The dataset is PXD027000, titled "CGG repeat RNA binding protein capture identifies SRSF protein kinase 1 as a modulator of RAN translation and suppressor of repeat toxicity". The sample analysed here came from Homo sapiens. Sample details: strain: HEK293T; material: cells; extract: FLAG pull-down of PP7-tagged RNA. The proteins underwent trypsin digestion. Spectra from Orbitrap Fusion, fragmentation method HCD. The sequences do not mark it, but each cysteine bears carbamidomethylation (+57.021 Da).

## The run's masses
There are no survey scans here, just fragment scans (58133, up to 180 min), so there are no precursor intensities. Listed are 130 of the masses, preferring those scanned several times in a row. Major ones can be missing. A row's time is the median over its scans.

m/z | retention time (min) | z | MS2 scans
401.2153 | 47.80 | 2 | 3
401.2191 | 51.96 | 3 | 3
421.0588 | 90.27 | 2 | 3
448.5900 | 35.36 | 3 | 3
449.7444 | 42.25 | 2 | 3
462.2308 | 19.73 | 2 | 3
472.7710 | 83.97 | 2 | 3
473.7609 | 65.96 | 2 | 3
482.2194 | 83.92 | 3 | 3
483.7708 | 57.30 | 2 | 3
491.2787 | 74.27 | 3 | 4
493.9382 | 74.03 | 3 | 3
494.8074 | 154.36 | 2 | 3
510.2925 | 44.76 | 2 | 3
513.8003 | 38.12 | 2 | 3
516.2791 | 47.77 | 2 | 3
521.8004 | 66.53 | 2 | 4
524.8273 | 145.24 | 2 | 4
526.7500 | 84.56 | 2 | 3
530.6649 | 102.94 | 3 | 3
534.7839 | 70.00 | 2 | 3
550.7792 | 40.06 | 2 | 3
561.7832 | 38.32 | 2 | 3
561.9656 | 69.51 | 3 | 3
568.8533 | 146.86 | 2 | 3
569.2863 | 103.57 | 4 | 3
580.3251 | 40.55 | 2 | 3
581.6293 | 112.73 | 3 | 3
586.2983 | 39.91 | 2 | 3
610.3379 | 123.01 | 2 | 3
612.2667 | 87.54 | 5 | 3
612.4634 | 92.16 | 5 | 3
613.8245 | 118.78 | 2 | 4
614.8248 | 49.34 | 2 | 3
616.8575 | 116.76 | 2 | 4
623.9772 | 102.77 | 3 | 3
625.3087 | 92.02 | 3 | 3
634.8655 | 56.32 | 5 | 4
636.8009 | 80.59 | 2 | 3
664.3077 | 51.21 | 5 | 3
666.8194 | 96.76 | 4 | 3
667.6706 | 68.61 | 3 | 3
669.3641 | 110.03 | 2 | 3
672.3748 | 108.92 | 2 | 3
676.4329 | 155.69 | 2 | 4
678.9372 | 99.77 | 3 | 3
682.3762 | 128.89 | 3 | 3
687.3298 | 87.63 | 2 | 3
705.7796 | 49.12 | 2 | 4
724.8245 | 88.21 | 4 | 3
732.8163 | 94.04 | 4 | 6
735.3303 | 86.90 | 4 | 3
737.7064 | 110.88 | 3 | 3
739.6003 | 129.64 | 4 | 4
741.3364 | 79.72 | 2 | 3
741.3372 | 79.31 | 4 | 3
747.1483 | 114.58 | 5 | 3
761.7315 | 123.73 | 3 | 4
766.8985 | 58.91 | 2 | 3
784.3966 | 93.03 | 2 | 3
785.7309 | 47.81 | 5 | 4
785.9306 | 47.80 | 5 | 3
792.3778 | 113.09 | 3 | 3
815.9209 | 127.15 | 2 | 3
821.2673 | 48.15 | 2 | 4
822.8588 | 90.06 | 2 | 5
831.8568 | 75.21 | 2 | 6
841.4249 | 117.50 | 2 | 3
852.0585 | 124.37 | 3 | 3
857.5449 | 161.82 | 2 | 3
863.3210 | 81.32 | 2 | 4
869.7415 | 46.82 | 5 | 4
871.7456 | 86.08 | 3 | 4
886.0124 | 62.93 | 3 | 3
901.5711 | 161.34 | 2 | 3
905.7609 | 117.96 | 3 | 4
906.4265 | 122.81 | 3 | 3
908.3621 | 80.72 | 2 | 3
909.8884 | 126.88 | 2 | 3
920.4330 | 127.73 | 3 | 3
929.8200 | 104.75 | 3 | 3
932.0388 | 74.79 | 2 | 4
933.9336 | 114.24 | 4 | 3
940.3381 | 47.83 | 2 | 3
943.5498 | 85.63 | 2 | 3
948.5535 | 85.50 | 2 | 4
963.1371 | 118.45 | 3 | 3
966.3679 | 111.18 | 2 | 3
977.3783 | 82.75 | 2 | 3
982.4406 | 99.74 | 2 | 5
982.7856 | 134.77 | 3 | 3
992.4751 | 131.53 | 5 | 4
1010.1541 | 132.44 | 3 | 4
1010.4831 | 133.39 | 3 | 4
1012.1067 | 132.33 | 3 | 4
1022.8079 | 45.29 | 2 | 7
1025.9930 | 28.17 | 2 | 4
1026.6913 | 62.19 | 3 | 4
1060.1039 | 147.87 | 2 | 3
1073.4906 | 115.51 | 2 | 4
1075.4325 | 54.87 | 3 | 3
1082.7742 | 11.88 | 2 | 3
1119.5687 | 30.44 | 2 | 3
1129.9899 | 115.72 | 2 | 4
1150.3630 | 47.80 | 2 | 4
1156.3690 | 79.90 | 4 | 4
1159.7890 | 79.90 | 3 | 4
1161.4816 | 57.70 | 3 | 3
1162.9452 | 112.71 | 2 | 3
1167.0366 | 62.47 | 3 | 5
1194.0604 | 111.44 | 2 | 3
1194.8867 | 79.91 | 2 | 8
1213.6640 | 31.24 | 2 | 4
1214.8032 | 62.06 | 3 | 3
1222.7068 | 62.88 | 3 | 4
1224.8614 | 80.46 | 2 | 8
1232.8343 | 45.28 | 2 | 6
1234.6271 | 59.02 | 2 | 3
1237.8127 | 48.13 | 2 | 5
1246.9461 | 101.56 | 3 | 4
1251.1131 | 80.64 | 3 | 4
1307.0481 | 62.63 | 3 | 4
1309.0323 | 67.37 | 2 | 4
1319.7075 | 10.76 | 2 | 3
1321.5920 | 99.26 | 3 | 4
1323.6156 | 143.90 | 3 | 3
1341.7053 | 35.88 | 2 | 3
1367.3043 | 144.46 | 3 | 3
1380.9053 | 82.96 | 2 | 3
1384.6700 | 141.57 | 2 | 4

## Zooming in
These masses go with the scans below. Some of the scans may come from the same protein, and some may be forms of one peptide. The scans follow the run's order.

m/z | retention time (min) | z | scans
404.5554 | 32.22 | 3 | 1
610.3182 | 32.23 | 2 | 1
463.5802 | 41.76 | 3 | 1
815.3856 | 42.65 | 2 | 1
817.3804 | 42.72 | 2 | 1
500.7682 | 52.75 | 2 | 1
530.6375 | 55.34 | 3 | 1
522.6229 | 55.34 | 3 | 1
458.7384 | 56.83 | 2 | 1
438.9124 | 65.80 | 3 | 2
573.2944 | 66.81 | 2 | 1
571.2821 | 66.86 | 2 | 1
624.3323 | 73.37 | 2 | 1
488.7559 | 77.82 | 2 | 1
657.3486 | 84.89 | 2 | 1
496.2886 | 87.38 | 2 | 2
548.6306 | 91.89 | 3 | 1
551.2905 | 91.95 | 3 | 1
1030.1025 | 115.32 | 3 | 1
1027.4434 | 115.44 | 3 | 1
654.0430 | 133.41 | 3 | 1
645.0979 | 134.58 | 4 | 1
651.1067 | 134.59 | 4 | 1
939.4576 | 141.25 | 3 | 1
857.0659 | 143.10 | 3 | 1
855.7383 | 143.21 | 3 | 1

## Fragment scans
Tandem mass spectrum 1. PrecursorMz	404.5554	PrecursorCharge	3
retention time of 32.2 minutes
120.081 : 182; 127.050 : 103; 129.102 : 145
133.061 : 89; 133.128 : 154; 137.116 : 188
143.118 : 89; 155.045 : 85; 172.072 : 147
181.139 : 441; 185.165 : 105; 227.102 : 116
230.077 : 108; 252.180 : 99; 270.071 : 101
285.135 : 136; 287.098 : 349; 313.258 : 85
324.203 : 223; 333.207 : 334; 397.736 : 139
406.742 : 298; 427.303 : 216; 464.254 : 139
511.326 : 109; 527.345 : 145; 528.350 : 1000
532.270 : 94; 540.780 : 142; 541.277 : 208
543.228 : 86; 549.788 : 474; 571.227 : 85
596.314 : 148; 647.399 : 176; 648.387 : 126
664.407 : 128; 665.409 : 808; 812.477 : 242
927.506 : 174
Identified fragments:
imm(F)	120.081
a2	143.118
GN internal	172.072
y1	181.139
ND internal	230.077
FH internal	285.135
GND internal	287.098
y2	313.258
y5-H2O²⁺	324.203
y5²⁺	333.207
y6-H2O²⁺	397.736
y6²⁺	406.742
y3	427.303
y7²⁺	464.254
y4-NH3	511.326
y4	528.350
y9-H2O²⁺	540.780
y9-NH3²⁺	541.277
y9²⁺	549.788
y5-H2O	647.399
y5-NH3	648.387
y5	665.409
y6	812.477
y7	927.506
Hits:
1. LGNDFHTNK[Label:2H(4)]R[Label:13C(6)] | 0.99
Protein: Small ribosomal subunit protein eS17 (RPS17, P08708)

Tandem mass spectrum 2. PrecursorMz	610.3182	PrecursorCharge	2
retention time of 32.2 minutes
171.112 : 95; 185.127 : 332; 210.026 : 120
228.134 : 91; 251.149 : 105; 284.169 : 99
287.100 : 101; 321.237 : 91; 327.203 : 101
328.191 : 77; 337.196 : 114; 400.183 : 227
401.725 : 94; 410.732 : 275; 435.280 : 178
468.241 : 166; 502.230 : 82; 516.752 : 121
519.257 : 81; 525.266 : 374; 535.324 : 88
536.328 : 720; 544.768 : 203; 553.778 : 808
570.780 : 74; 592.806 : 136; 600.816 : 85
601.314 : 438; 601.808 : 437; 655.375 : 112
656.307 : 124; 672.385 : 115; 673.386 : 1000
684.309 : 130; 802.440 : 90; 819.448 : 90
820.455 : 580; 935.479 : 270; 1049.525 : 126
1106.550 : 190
Relative to scan 1, this peptide measures about 7.98 Da heavier. Shifted by that mass, divided by the ion's charge: scan 1's y2 to 321.237, y3 to 435.280, y4 to 536.328, y5 to 673.386, y5²⁺ to 337.196.
Identified fragments:
b2	171.112
y1	185.127
GND internal	287.100
y2	321.237
y5-H2O²⁺	328.191
y5²⁺	337.196
b4	400.183
y6-H2O²⁺	401.725
y6²⁺	410.732
y3	435.280
y7²⁺	468.241
y8-NH3²⁺	516.752
y8²⁺	525.266
y4	536.328
y9-H2O²⁺	544.768
y9²⁺	553.778
prec-H2O²⁺	601.314
prec-NH3²⁺	601.808
y5-H2O	655.375
y5	673.386
b6	684.309
y6-H2O	802.440
y6	820.455
y7	935.479
y8	1049.525
y9	1106.550
Hits:
1. LGNDFHTNK[Label:13C(6)15N(2)]R[Label:13C(6)15N(4)] | 0.99
Protein: Small ribosomal subunit protein eS17 (RPS17, P08708)

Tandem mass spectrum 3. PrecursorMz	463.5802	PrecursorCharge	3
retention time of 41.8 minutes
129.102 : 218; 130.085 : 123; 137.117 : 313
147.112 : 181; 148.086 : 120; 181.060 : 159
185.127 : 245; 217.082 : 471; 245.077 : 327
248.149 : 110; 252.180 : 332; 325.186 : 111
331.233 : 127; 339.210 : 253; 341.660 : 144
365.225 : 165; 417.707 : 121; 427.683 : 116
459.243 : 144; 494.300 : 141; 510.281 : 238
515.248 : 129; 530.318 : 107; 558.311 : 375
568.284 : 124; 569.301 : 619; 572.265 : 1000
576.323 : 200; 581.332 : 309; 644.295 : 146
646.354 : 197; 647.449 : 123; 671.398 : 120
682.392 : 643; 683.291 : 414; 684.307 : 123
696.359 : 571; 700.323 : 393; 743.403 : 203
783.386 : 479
Identified fragments:
y1	185.127
b2-H2O	248.149
PGGL internal	325.186
y6-H2O²⁺	341.660
b3	365.225
y4	515.248
b6-H2O	558.311
y5	572.265
b6	576.323
b7-H2O	671.398
y6-NH3	683.291
y6	700.323
Hits:
1. EK[Label:13C(6)15N(2)]VPGGLQGSQDR[Label:13C(6)15N(4)] | 0.99
Protein: YLP motif-containing protein 1 (YLPM1, P49750)

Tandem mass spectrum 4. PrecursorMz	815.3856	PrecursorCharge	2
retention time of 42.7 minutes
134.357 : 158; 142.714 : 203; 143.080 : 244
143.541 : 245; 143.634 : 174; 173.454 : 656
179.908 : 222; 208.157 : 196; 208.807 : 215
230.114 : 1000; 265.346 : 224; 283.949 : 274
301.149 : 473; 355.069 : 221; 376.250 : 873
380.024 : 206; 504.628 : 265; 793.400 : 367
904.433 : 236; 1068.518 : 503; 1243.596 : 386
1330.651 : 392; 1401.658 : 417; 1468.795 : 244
Identified fragments:
y2	208.157
b2	230.114
b3	301.149
y4	376.250
y8	793.400
y9-NH3	904.433
y10	1068.518
Hits:
1. TQASSSFQDSSQPAGK[Label:2H(4)] | 0.90
Protein: 28S rRNA (cytosine(4447)-C(5))-methyltransferase (NOP2, P46087)

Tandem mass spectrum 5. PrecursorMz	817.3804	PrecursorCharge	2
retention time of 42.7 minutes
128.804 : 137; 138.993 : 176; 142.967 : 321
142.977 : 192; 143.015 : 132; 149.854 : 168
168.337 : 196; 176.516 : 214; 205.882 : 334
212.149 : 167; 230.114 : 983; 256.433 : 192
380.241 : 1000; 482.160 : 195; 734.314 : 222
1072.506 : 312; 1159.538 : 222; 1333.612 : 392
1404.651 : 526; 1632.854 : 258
Against scan 4, the neutral mass is about 3.99 Da heavier. Recurring here: that scan's b2. Shifted by that mass: that scan's y2 to 212.149, y4 to 380.241, y10 to 1072.506.
Identified fragments:
y2	212.149
b2	230.114
y4	380.241
y10	1072.506
y11	1159.538
y13	1333.612
y14	1404.651
Hits:
1. TQASSSFQDSSQPAGK[Label:13C(6)15N(2)] | 0.90
Protein: 28S rRNA (cytosine(4447)-C(5))-methyltransferase (NOP2, P46087)

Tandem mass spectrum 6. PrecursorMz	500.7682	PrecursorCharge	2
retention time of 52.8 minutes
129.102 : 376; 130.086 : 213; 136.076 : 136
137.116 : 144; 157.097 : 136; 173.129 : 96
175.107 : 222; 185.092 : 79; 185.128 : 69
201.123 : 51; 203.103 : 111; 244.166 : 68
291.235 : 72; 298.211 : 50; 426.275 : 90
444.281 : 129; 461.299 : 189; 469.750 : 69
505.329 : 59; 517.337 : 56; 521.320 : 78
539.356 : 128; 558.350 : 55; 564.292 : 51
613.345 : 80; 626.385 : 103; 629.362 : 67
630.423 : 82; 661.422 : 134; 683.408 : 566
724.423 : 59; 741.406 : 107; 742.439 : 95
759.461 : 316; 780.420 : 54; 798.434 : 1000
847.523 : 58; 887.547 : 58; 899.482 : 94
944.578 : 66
Identified fragments:
SL-CO internal	173.129
a2	175.107
b2-H2O	185.092
y1	185.128
SL internal	201.123
b2	203.103
y2	298.211
y3	426.275
y4	539.356
y5	626.385
y6	683.408
y7-H2O	780.420
y7	798.434
y8	899.482
Hits:
1. TTDGSLQIR[Label:13C(6)15N(4)] | 0.99
Protein: Fragile X messenger ribonucleoprotein 1 (FMR1, Q06787)

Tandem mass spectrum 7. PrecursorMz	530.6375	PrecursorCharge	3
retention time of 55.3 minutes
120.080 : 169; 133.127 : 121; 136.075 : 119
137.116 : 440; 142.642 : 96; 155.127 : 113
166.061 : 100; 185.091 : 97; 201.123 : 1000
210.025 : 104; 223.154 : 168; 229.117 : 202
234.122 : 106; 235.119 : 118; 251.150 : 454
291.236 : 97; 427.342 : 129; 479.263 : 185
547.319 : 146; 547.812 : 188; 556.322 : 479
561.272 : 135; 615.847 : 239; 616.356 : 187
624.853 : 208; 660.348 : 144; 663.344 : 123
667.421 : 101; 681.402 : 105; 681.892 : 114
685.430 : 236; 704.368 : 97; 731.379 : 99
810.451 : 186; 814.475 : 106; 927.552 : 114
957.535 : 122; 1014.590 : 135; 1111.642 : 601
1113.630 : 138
Identified fragments:
y1-H2O	137.116
y1	155.127
PS internal	185.091
a2	201.123
LH-CO internal	223.154
b2	229.117
HP internal	235.119
LH internal	251.150
y2	291.236
y3	427.342
b4	479.263
y9-H2O²⁺	547.319
y9-NH3²⁺	547.812
y9²⁺	556.322
y10-H2O²⁺	615.847
y10²⁺	624.853
b6	663.344
y5-H2O	667.421
y11²⁺	681.402
y5	685.430
y6	814.475
y7	927.552
y8	1014.590
y9	1111.642
Hits:
1. DLLHPSLEEEK[Label:13C(6)15N(2)]K[Label:13C(6)15N(2)]K[Label:13C(6)15N(2)] | 0.99
Protein: Ribosomal protein eS27-like (RPS27L, Q71UM5)

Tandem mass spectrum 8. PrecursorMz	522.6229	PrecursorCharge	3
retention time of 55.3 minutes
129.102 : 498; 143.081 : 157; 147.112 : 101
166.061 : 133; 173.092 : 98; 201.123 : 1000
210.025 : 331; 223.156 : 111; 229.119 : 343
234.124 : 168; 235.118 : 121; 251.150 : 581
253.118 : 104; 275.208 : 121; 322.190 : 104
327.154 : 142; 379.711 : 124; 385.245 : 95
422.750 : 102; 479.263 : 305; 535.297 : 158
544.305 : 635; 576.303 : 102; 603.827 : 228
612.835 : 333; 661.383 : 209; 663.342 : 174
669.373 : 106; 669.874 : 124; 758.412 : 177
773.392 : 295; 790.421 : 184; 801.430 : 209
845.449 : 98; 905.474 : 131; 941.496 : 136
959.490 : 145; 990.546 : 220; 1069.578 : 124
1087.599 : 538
Against scan 7, this peptide measures about 24.04 Da lighter. Recurring here: that scan's b2, b4 and b6. Moved by the same mass, divided by the ion's charge: that scan's y5 to 661.383, y6 to 790.421, y8 to 990.546, y9 to 1087.599, y9²⁺ to 544.305.
Identified fragments:
y1-H2O	129.102
y1	147.112
a2	201.123
LH-CO internal	223.156
b2	229.119
HP internal	235.118
LH internal	251.150
y2	275.208
y5-H2O²⁺	322.190
b7-H2O²⁺	379.711
b4	479.263
y9-H2O²⁺	535.297
y9²⁺	544.305
b5	576.303
y10-H2O²⁺	603.827
y10²⁺	612.835
y5	661.383
b6	663.342
y11²⁺	669.373
y11²⁺ 13C	669.874
b7-H2O	758.412
y6-NH3	773.392
y6	790.421
b8	905.474
y8	990.546
y9-H2O	1069.578
y9	1087.599
Hits:
1. DLLHPSLEEEKKK | 0.99
Protein: Ribosomal protein eS27-like (RPS27L, Q71UM5)

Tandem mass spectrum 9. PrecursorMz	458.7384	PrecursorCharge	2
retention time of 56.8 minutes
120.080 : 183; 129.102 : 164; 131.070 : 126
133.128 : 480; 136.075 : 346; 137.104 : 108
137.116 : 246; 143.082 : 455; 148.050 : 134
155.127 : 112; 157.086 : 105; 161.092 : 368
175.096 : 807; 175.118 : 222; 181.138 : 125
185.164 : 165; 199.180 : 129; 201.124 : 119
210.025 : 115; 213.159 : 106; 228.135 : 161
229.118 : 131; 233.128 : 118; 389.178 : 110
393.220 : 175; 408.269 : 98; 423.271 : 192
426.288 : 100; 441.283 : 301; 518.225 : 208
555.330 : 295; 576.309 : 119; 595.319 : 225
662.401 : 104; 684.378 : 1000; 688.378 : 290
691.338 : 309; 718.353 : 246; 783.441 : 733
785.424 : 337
Identified fragments:
imm(Y)	136.075
y1-H2O	137.116
y1	155.127
y6²⁺	393.220
y5	688.378
y6	785.424
Hits:
1. MPYQEIK[Label:13C(6)15N(2)] | 0.45
Protein: Protein diaphanous homolog 1 (DIAPH1, O60610), if the peptide is right

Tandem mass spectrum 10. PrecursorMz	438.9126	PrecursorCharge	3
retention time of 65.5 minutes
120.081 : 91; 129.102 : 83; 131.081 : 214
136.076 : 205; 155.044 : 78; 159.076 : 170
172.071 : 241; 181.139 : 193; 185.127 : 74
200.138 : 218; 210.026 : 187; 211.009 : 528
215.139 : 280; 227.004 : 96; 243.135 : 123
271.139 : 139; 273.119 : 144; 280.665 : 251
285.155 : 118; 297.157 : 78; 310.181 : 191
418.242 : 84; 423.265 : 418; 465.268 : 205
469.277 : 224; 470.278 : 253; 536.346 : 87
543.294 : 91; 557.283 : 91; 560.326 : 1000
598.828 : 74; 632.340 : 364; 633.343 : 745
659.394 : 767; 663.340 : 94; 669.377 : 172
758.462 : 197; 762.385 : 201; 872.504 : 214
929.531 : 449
Identified fragments:
a2	131.081
b2	159.076
GN internal	172.071
y1	181.139
IE-CO internal	215.139
IE internal	243.135
GNV internal	271.139
b3	273.119
y4²⁺	280.665
GNL internal	285.155
y2	310.181
y3	423.265
y8²⁺	465.268
y4-NH3	543.294
y4	560.326
y11-NH3²⁺	598.828
y5	659.394
y6	758.462
y7	872.504
y8	929.531
Hits:
1. TGNLGNVVHIER[Label:13C(6)] | 0.99
Protein: Ribosomal protein eL22-like (RPL22L1, Q6P5R6)

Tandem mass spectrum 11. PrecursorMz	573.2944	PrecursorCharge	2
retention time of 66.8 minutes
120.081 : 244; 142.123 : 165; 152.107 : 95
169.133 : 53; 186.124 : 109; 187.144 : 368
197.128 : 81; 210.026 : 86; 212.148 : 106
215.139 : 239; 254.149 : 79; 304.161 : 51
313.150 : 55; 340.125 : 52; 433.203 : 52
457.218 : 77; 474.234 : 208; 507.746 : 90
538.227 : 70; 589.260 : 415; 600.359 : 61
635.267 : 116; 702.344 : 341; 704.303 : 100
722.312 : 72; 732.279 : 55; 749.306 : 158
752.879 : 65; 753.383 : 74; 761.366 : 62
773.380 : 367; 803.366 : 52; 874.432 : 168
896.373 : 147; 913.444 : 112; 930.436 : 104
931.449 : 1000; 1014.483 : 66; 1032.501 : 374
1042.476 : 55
Identified fragments:
a2	187.144
b2-H2O	197.128
b2	215.139
b3-H2O	254.149
y8-H2O²⁺	457.218
y3	474.234
y9-H2O²⁺	507.746
y4	589.260
y5	702.344
y6	773.380
y7	874.432
y8-H2O	913.444
y8	931.449
y9-H2O	1014.483
y9	1032.501
Hits:
1. LTGTAIDCYK[Label:2H(4)] | 0.99
Protein: Pre-mRNA-splicing factor 38A (PRPF38A, Q8NAV1)

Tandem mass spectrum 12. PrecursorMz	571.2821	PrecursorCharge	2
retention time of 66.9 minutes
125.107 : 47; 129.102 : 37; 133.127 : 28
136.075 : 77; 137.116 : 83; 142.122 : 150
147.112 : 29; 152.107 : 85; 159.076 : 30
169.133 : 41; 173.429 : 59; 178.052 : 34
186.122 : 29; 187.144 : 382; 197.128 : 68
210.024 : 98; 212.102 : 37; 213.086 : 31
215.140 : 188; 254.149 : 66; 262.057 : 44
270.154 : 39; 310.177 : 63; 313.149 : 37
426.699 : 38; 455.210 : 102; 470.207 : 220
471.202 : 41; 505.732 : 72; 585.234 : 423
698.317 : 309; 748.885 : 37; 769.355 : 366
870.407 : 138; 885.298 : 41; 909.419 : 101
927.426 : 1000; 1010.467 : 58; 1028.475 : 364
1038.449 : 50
Compared with scan 11, this peptide measures about 4.02 Da lighter. Shared peaks include scan 11's b2. Moved by the same mass: that scan's y3 to 470.207, y4 to 585.234, y5 to 698.317, y6 to 769.355, y7 to 870.407.
Identified fragments:
y1-H2O	129.102
imm(Y)	136.075
y1	147.112
TG internal	159.076
a2	187.144
b2-H2O	197.128
b2	215.140
b3-H2O	254.149
y2	310.177
y7-H2O²⁺	426.699
y8-H2O²⁺	455.210
y3	470.207
y9-H2O²⁺	505.732
y4	585.234
y5	698.317
y6	769.355
y7	870.407
y8-H2O	909.419
y8	927.426
y9-H2O	1010.467
y9	1028.475
Hits:
1. LTGTAIDCYK | 0.99
Protein: Pre-mRNA-splicing factor 38A (PRPF38A, Q8NAV1)

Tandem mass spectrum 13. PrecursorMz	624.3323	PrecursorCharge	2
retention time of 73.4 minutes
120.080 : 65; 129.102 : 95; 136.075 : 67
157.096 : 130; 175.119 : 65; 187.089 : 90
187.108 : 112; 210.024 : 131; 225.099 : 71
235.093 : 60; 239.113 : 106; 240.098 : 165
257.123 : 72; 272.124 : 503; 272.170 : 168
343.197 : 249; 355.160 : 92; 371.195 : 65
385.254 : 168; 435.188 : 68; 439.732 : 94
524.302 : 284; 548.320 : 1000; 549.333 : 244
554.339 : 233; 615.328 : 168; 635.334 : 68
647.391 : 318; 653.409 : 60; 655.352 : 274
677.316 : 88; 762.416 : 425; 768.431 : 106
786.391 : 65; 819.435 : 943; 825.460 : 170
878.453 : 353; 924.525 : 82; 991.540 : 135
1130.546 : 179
Identified fragments:
imm(F)	120.080
b2-H2O	239.113
b2-NH3	240.098
b2	257.123
y7²⁺	439.732
y4	524.302
prec-H2O²⁺	615.328
y5-NH3	635.334
y7	878.453
y8	991.540
Hits:
1. QQLPEQPFEK[Label:2H(4)] | 0.70
Protein: 28S rRNA (cytosine(4447)-C(5))-methyltransferase (NOP2, P46087), if the peptide is right

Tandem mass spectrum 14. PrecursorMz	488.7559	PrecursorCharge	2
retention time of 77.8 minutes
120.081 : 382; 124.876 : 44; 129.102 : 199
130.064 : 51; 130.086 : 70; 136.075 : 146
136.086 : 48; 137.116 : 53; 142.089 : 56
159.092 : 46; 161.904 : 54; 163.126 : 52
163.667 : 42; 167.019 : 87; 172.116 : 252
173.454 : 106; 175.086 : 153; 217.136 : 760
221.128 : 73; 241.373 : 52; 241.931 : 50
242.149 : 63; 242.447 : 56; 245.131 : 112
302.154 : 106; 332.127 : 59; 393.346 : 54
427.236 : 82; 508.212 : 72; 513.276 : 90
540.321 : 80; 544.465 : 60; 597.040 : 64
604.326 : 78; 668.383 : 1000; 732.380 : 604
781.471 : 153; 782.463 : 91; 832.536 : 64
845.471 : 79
Identified fragments:
imm(Y)	136.075
a2	217.136
LGA internal	242.149
b2	245.131
b3	302.154
y4	604.326
y6-CH4SO	668.383
y6	732.380
y7-CH4SO	781.471
y7	845.471
Hits:
1. MLGALYM[Oxidation]R[Label:13C(6)] | 0.98
Protein: Pre-mRNA-splicing factor 38A (PRPF38A, Q8NAV1)

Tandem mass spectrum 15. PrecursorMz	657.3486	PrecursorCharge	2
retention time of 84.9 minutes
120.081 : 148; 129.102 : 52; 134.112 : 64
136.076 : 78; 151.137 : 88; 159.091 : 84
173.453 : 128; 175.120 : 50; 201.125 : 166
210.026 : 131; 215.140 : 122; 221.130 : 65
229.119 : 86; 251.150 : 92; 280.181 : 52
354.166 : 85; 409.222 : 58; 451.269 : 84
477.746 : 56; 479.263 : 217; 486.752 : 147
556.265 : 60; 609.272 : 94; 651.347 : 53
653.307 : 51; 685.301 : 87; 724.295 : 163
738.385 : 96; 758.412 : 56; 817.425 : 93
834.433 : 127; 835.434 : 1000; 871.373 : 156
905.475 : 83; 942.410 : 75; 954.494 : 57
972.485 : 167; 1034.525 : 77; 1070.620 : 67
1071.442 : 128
Relative to scan 8, this peptide measures about 252.16 Da lighter. Recurring here: that scan's b2, b4 and b8. Moved by the same mass, divided by the ion's charge: scan 8's y5 to 409.222 (y3 here), y8 to 738.385 (y6 here), y9 to 835.434 (y7 here), y10²⁺ to 486.752 (y8²⁺ here).
Identified fragments:
y1-NH3	134.112
y1	151.137
a2	201.125
b2	229.119
LH internal	251.150
y2	280.181
y3	409.222
a4	451.269
y8-H2O²⁺	477.746
b4	479.263
y8²⁺	486.752
PSLEE internal	556.265
y5	651.347
PSLEEE internal	685.301
y6	738.385
b7-H2O	758.412
y7-H2O	817.425
y7	835.434
b8	905.475
y8-H2O	954.494
y8	972.485
b9	1034.525
Hits:
1. DLLHPSLEEEK[Label:2H(4)] | 0.99
Protein: Ribosomal protein eS27-like (RPS27L, Q71UM5)

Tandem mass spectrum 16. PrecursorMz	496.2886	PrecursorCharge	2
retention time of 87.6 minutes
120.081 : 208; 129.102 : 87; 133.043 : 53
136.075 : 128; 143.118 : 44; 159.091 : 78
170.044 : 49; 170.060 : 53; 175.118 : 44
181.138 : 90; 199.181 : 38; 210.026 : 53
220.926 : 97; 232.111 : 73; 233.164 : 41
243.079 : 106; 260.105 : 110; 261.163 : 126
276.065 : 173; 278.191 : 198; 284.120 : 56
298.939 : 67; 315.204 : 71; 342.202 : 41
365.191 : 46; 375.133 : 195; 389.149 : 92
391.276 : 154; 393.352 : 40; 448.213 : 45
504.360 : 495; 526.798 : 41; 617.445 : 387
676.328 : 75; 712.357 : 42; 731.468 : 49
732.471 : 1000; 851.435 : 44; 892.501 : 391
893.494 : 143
Identified fragments:
imm(C(cam))	133.043
y1	181.138
a2	232.111
b2	260.105
y2-NH3	261.163
CD internal	276.065
y2	278.191
DII internal	342.202
b3	375.133
CDI internal	389.149
y3	391.276
y4	504.360
y5	617.445
y6	732.471
y7	892.501
Hits:
1. VCDIILPR[Label:13C(6)] | 0.99
Protein: Pre-mRNA-splicing factor 38A (PRPF38A, Q8NAV1)

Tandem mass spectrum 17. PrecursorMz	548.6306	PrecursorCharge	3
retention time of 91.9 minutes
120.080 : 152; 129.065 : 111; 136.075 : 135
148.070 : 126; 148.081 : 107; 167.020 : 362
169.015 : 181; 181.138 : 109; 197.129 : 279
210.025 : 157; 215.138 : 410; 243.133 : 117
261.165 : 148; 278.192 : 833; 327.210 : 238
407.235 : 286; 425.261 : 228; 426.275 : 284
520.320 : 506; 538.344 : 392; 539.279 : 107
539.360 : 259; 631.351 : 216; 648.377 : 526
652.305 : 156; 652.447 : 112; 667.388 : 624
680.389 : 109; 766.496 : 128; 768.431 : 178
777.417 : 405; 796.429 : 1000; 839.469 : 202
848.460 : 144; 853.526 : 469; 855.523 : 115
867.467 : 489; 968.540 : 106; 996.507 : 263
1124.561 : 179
Identified fragments:
imm(Y)	136.075
y1	181.138
LE-CO internal	215.138
LE internal	243.133
y2-NH3	261.165
y2	278.192
y3	407.235
b3	425.261
y4	520.320
b4	538.344
y5-NH3	631.351
y5	648.377
b5	667.388
a6	768.431
y6	777.417
b6	796.429
a7	839.469
y7	848.460
b7	867.467
b8	996.507
b9	1124.561
Hits:
1. R[Label:13C(6)]YVLEEAEQLEPR[Label:13C(6)] | 0.99
Protein: Pre-mRNA-splicing factor 38A (PRPF38A, Q8NAV1)

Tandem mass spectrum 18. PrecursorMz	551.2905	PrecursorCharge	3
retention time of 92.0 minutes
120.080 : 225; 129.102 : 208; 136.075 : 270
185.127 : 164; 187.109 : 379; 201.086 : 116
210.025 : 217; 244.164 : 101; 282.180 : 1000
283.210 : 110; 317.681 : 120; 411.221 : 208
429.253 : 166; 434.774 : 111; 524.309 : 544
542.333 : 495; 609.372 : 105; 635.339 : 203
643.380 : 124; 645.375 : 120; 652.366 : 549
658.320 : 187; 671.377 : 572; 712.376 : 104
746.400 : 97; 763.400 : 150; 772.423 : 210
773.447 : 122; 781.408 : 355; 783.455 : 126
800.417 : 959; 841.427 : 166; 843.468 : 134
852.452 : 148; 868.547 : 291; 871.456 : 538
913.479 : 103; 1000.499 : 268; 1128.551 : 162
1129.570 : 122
Identified fragments:
imm(Y)	136.075
y1	185.127
EA internal	201.086
y2	282.180
y5-H2O²⁺	317.681
y3	411.221
b3	429.253
y4	524.309
b4	542.333
y5-NH3	635.339
a5	643.380
y5	652.366
b5	671.377
y6-H2O	763.400
a6	772.423
y6	781.408
b6	800.417
y7	852.452
b7	871.456
b8	1000.499
b9	1128.551
Hits:
1. R[Label:13C(6)15N(4)]YVLEEAEQLEPR[Label:13C(6)15N(4)] | 0.99
Protein: Pre-mRNA-splicing factor 38A (PRPF38A, Q8NAV1)

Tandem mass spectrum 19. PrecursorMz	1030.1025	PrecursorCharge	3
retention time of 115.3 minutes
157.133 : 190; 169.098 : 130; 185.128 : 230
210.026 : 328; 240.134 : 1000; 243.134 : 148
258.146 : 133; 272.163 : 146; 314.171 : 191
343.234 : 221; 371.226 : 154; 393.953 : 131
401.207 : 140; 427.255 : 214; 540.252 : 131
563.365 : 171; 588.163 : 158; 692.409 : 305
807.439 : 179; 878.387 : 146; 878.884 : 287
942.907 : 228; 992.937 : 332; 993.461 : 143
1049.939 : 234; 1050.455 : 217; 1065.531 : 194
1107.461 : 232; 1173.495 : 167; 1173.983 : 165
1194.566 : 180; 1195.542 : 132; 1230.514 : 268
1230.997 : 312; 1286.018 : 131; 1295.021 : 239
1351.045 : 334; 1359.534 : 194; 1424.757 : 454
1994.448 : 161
Identified fragments:
b2-H2O	169.098
y1	185.128
b3-H2O	240.134
LE internal	243.134
b3	258.146
SAL internal	272.163
y2	314.171
a4	343.234
b4	371.226
SALE internal	401.207
y3	427.255
y4	563.365
y5	692.409
y6	807.439
y14²⁺	878.387
y14²⁺ 13C	878.884
y15²⁺	942.907
y17²⁺	1049.939
y8	1065.531
y18²⁺	1107.461
y9	1194.566
y20²⁺	1230.514
y21-H2O²⁺	1286.018
y21²⁺	1295.021
y22-NH3²⁺	1351.045
y22²⁺	1359.534
Hits:
1. VSALEEDMDDVESSEEEEEEDEK[Label:13C(6)15N(2)]LER[Label:13C(6)15N(4)] | 0.99
Protein: Pre-mRNA-splicing factor 38A (PRPF38A, Q8NAV1)

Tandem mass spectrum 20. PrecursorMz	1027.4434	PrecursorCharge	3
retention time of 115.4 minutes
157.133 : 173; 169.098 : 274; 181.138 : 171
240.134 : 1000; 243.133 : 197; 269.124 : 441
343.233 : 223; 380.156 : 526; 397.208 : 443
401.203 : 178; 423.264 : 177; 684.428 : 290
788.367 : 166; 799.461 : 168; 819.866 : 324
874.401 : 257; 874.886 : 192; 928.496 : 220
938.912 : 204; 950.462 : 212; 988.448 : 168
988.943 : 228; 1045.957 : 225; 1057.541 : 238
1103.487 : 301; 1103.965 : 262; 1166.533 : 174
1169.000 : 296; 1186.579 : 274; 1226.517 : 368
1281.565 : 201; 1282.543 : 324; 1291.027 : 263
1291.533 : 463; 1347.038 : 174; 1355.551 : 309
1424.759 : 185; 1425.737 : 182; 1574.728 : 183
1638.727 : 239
Compared with scan 19, this peptide measures about 7.98 Da lighter. Shifted by that mass, divided by the ion's charge: that scan's y5 to 684.428, y6 to 799.461, y8 to 1057.541, y9 to 1186.579, y14²⁺ to 874.401.
Identified fragments:
b2-H2O	169.098
y1	181.138
b3-H2O	240.134
LE internal	243.133
SALE internal	401.203
y3	423.264
y5	684.428
y6	799.461
y14²⁺	874.401
y7	928.496
y15²⁺	938.912
y16²⁺	988.448
y16²⁺ 13C	988.943
y17²⁺	1045.957
y8	1057.541
y18²⁺	1103.487
y19²⁺	1169.000
y9	1186.579
y20²⁺	1226.517
y21²⁺	1291.027
y21²⁺ 13C	1291.533
y22-NH3²⁺	1347.038
y22²⁺	1355.551
Hits:
1. VSALEEDMDDVESSEEEEEEDEK[Label:2H(4)]LER[Label:13C(6)] | 0.99
Protein: Pre-mRNA-splicing factor 38A (PRPF38A, Q8NAV1)

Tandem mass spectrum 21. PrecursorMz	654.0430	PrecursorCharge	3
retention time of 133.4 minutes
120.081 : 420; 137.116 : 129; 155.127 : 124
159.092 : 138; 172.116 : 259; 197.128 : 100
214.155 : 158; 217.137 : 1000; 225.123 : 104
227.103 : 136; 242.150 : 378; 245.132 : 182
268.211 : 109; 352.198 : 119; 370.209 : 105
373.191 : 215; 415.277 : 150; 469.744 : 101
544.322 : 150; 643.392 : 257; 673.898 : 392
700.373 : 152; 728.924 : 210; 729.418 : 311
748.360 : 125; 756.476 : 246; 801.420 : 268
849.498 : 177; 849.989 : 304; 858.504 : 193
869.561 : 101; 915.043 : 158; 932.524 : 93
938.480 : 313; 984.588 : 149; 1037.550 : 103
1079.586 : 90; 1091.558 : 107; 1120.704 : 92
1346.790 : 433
Identified fragments:
imm(F)	120.081
y1-H2O	137.116
y1	155.127
LQ-CO internal	214.155
a2	217.137
PE internal	227.103
LQ internal	242.150
b2	245.132
y2	268.211
QIQ internal	370.209
b3	373.191
y3	415.277
y4	544.322
y5	643.392
y11²⁺	673.898
y12-H2O²⁺	728.924
y12-NH3²⁺	729.418
y6	756.476
y14-H2O²⁺	849.498
y14-NH3²⁺	849.989
y14²⁺	858.504
y7	869.561
y15²⁺	915.043
y8	984.588
b9	1091.558
y9	1120.704
y11	1346.790
Hits:
1. MLQIQPEK[Label:13C(6)15N(2)]DIIVEFIK[Label:13C(6)15N(2)] | 0.99
Protein: Pre-mRNA-splicing factor 38A (PRPF38A, Q8NAV1)

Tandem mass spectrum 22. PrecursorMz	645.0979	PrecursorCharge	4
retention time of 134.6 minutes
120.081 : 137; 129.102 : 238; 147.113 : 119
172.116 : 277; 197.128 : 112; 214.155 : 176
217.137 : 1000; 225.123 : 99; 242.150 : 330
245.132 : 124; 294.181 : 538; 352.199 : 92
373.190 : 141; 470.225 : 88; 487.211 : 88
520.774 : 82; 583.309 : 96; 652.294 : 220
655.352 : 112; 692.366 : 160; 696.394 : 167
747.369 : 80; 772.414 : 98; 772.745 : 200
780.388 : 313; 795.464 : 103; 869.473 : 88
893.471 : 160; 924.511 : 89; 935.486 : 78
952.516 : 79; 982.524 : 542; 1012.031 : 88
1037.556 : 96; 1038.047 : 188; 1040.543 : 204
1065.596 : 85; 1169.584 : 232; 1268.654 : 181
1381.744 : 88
Against scan 21, this peptide measures about 617.26 Da heavier. Recurring here: that scan's b2 and b3. Shifted by that mass, divided by the ion's charge: scan 21's y11²⁺ to 982.524 (y16²⁺ here).
Identified fragments:
imm(F)	120.081
y1-H2O	129.102
y1	147.113
LQ-CO internal	214.155
a2	217.137
LQ internal	242.150
b2	245.132
y2	294.181
b3	373.190
PEKD internal	470.225
KNED internal	487.211
y8²⁺	520.774
PEKDI internal	583.309
y5	652.294
PEKDII internal	696.394
y6	780.388
y14²⁺	869.473
y7	893.471
y16²⁺	982.524
y17-H2O²⁺	1037.556
y17-NH3²⁺	1038.047
y8	1040.543
y9	1169.584
y10	1268.654
y11	1381.744
Hits:
1. MLQIQPEKDIIVEFIKNEDFK | 0.99
Protein: Pre-mRNA-splicing factor 38A (PRPF38A, Q8NAV1)

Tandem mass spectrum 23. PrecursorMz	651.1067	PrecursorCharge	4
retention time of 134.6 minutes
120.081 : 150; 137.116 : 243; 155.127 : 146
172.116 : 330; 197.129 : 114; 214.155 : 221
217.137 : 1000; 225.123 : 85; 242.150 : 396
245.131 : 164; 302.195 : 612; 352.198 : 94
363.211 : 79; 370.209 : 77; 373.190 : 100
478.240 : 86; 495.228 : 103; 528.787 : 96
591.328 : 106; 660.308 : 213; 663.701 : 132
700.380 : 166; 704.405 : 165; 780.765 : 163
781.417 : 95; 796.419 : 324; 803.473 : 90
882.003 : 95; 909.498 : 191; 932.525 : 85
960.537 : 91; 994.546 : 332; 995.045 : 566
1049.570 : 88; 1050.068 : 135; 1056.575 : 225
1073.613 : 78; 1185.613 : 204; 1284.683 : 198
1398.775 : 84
Against scan 22, the neutral mass is about 24.04 Da heavier. The peaks in common include scan 22's b2 and b3. Shifted by that mass, divided by the ion's charge: that scan's y16²⁺ to 994.546.
Identified fragments:
imm(F)	120.081
y1-H2O	137.116
y1	155.127
LQ-CO internal	214.155
a2	217.137
LQ internal	242.150
b2	245.131
y2	302.195
PEK[Label:13C(6)15N(2)] internal	363.211
QIQ internal	370.209
b3	373.190
PEK[Label:13C(6)15N(2)]D internal	478.240
K[Label:13C(6)15N(2)]NED internal	495.228
y8²⁺	528.787
y5	660.308
PEK[Label:13C(6)15N(2)]DII internal	704.405
y6	796.419
y7	909.498
y16²⁺	994.546
y16²⁺ 13C	995.045
y17-H2O²⁺	1049.570
y17-NH3²⁺	1050.068
y8	1056.575
y9	1185.613
y10	1284.683
b12-H2O	1398.775
Hits:
1. MLQIQPEK[Label:13C(6)15N(2)]DIIVEFIK[Label:13C(6)15N(2)]NEDFK[Label:13C(6)15N(2)] | 0.99
Protein: Pre-mRNA-splicing factor 38A (PRPF38A, Q8NAV1)

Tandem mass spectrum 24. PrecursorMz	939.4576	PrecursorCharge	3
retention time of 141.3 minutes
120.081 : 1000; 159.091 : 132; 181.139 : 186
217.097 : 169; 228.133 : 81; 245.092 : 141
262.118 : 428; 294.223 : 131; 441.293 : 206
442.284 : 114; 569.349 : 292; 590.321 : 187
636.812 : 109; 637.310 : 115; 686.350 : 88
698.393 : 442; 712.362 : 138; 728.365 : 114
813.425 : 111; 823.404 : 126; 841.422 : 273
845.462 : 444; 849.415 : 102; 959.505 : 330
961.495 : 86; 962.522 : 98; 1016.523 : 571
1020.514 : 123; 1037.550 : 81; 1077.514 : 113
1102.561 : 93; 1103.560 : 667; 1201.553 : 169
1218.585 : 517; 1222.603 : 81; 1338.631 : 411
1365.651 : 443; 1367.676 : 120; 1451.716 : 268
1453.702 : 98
Identified fragments:
imm(F)	120.081
y1	181.139
NL internal	228.133
b2-NH3	245.092
b2	262.118
y2	294.223
y3	441.293
y4	569.349
b6-H2O	686.350
y5	698.393
a7	813.425
b7-H2O	823.404
b7	841.422
y6	845.462
y7	959.505
y8	1016.523
b9-NH3	1020.514
b9	1037.550
y9	1103.560
y10-NH3	1201.553
y10	1218.585
b12	1338.631
y11	1365.651
b13	1451.716
Hits:
1. FNLDLTHPVEDGIFDSGNFEQFLR[Label:13C(6)] | 0.99
Protein: Ribosomal protein eL22-like (RPL22L1, Q6P5R6)

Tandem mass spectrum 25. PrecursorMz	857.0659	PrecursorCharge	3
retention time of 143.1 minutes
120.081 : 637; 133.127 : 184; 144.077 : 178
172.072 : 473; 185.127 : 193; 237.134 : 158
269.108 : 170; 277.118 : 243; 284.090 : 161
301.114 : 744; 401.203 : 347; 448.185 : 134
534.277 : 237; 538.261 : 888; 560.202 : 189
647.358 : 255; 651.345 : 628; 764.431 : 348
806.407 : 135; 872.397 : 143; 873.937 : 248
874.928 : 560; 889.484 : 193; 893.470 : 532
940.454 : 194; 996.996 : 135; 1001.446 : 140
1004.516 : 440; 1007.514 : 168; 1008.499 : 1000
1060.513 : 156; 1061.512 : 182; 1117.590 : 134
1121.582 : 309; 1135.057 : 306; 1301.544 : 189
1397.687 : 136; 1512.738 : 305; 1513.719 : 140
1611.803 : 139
Identified fragments:
imm(F)	120.081
a2	144.077
b2	172.072
y1	185.127
HV internal	237.134
MH internal	269.108
EF internal	277.118
b3-NH3	284.090
b3	301.114
y3	401.203
b4	448.185
y4	538.261
b5-NH3	560.202
y5	651.345
y6	764.431
y13²⁺	806.407
y14²⁺	874.928
y7	893.470
y15²⁺	940.454
y16²⁺	996.996
y8	1008.499
y17²⁺	1061.512
y9	1121.582
y18²⁺	1135.057
b11	1301.544
y11	1397.687
y12	1512.738
y13	1611.803
Hits:
1. NGEFELMHVDEFIDELLHSER[Label:13C(6)15N(4)] | 0.99
Protein: Pre-mRNA-splicing factor 38A (PRPF38A, Q8NAV1)

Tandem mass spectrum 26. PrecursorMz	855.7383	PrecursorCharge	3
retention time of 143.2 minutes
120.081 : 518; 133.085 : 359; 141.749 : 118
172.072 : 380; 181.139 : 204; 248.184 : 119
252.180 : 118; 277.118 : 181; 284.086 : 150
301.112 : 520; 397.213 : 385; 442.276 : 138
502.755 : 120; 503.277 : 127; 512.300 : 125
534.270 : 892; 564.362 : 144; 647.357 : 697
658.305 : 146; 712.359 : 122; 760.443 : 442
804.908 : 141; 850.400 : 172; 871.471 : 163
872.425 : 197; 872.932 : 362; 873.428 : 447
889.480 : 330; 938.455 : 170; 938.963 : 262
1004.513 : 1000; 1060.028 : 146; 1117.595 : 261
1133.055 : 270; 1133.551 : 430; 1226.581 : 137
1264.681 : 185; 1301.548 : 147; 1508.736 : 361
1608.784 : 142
Against scan 25, the neutral mass is about 3.98 Da lighter. The peaks in common include scan 25's b2, b3 and b11. Shifted by that mass: that scan's y1 to 181.139, y3 to 397.213, y4 to 534.270, y5 to 647.357, y6 to 760.443.
Identified fragments:
imm(F)	120.081
b2	172.072
y1	181.139
EF internal	277.118
b3-NH3	284.086
b3	301.112
y3	397.213
y8²⁺	502.755
y4	534.270
y5	647.357
y6	760.443
y7-H2O	871.471
y14²⁺	872.932
y14²⁺ 13C	873.428
y7	889.480
y15²⁺	938.455
y15²⁺ 13C	938.963
y8	1004.513
y9	1117.595
y18²⁺	1133.055
y18²⁺ 13C	1133.551
y10	1264.681
b11	1301.548
y12	1508.736
Hits:
1. NGEFELMHVDEFIDELLHSER[Label:13C(6)] | 0.99
Protein: Pre-mRNA-splicing factor 38A (PRPF38A, Q8NAV1)

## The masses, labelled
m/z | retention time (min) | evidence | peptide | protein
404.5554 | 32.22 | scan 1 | LGNDFHTNK[Label:2H(4)]R[Label:13C(6)] | RPS17
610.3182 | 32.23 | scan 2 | LGNDFHTNK[Label:13C(6)15N(2)]R[Label:13C(6)15N(4)] | RPS17
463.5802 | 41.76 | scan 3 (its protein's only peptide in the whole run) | EK[Label:13C(6)15N(2)]VPGGLQGSQDR[Label:13C(6)15N(4)] | YLPM1 (rests on one peptide)
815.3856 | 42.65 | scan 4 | TQASSSFQDSSQPAGK[Label:2H(4)] | NOP2
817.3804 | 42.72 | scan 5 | TQASSSFQDSSQPAGK[Label:13C(6)15N(2)] | NOP2
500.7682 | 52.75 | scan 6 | TTDGSLQIR[Label:13C(6)15N(4)] | FMR1
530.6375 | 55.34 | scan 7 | DLLHPSLEEEK[Label:13C(6)15N(2)]K[Label:13C(6)15N(2)]K[Label:13C(6)15N(2)] | RPS27L
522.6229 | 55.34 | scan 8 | DLLHPSLEEEKKK | RPS27L
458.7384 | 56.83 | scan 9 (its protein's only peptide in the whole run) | MPYQEIK[Label:13C(6)15N(2)] (only a guess) | DIAPH1, if the peptide is right (rests on one peptide)
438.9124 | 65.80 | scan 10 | TGNLGNVVHIER[Label:13C(6)] | RPL22L1
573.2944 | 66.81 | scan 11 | LTGTAIDCYK[Label:2H(4)] | PRPF38A
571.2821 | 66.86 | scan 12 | LTGTAIDCYK | PRPF38A
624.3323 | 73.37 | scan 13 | QQLPEQPFEK[Label:2H(4)] (uncertain) | NOP2, if the peptide is right
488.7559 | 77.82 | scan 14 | MLGALYM[Oxidation]R[Label:13C(6)] | PRPF38A
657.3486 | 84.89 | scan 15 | DLLHPSLEEEK[Label:2H(4)] | RPS27L
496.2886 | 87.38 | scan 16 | VCDIILPR[Label:13C(6)] | PRPF38A
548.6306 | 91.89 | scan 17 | R[Label:13C(6)]YVLEEAEQLEPR[Label:13C(6)] | PRPF38A
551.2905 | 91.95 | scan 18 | R[Label:13C(6)15N(4)]YVLEEAEQLEPR[Label:13C(6)15N(4)] | PRPF38A
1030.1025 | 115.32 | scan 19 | VSALEEDMDDVESSEEEEEEDEK[Label:13C(6)15N(2)]LER[Label:13C(6)15N(4)] | PRPF38A
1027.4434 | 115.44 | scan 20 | VSALEEDMDDVESSEEEEEEDEK[Label:2H(4)]LER[Label:13C(6)] | PRPF38A
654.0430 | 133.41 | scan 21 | MLQIQPEK[Label:13C(6)15N(2)]DIIVEFIK[Label:13C(6)15N(2)] | PRPF38A
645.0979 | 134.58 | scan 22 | MLQIQPEKDIIVEFIKNEDFK | PRPF38A
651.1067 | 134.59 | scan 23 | MLQIQPEK[Label:13C(6)15N(2)]DIIVEFIK[Label:13C(6)15N(2)]NEDFK[Label:13C(6)15N(2)] | PRPF38A
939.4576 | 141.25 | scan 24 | FNLDLTHPVEDGIFDSGNFEQFLR[Label:13C(6)] | RPL22L1
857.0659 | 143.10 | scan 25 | NGEFELMHVDEFIDELLHSER[Label:13C(6)15N(4)] | PRPF38A
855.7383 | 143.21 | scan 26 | NGEFELMHVDEFIDELLHSER[Label:13C(6)] | PRPF38A

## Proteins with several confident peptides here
- Scans 7, 8 and 15: 2 peptides of Ribosomal protein eS27-like (RPS27L, Q71UM5). These scans cover residues 6-18 of its 84 residues.
- Scans 10 and 24: 2 peptides of Ribosomal protein eL22-like (RPL22L1, Q6P5R6). These scans cover residues 16-39 and 48-59 of its 122 residues.
- Scans 11, 12, 14, 16, 17, 18, 19, 20, 21, 22, 23, 25 and 26: 8 peptides of Pre-mRNA-splicing factor 38A (PRPF38A, Q8NAV1). These scans cover residues 77-97, 101-118, 136-164 and 168-206 of its 312 residues.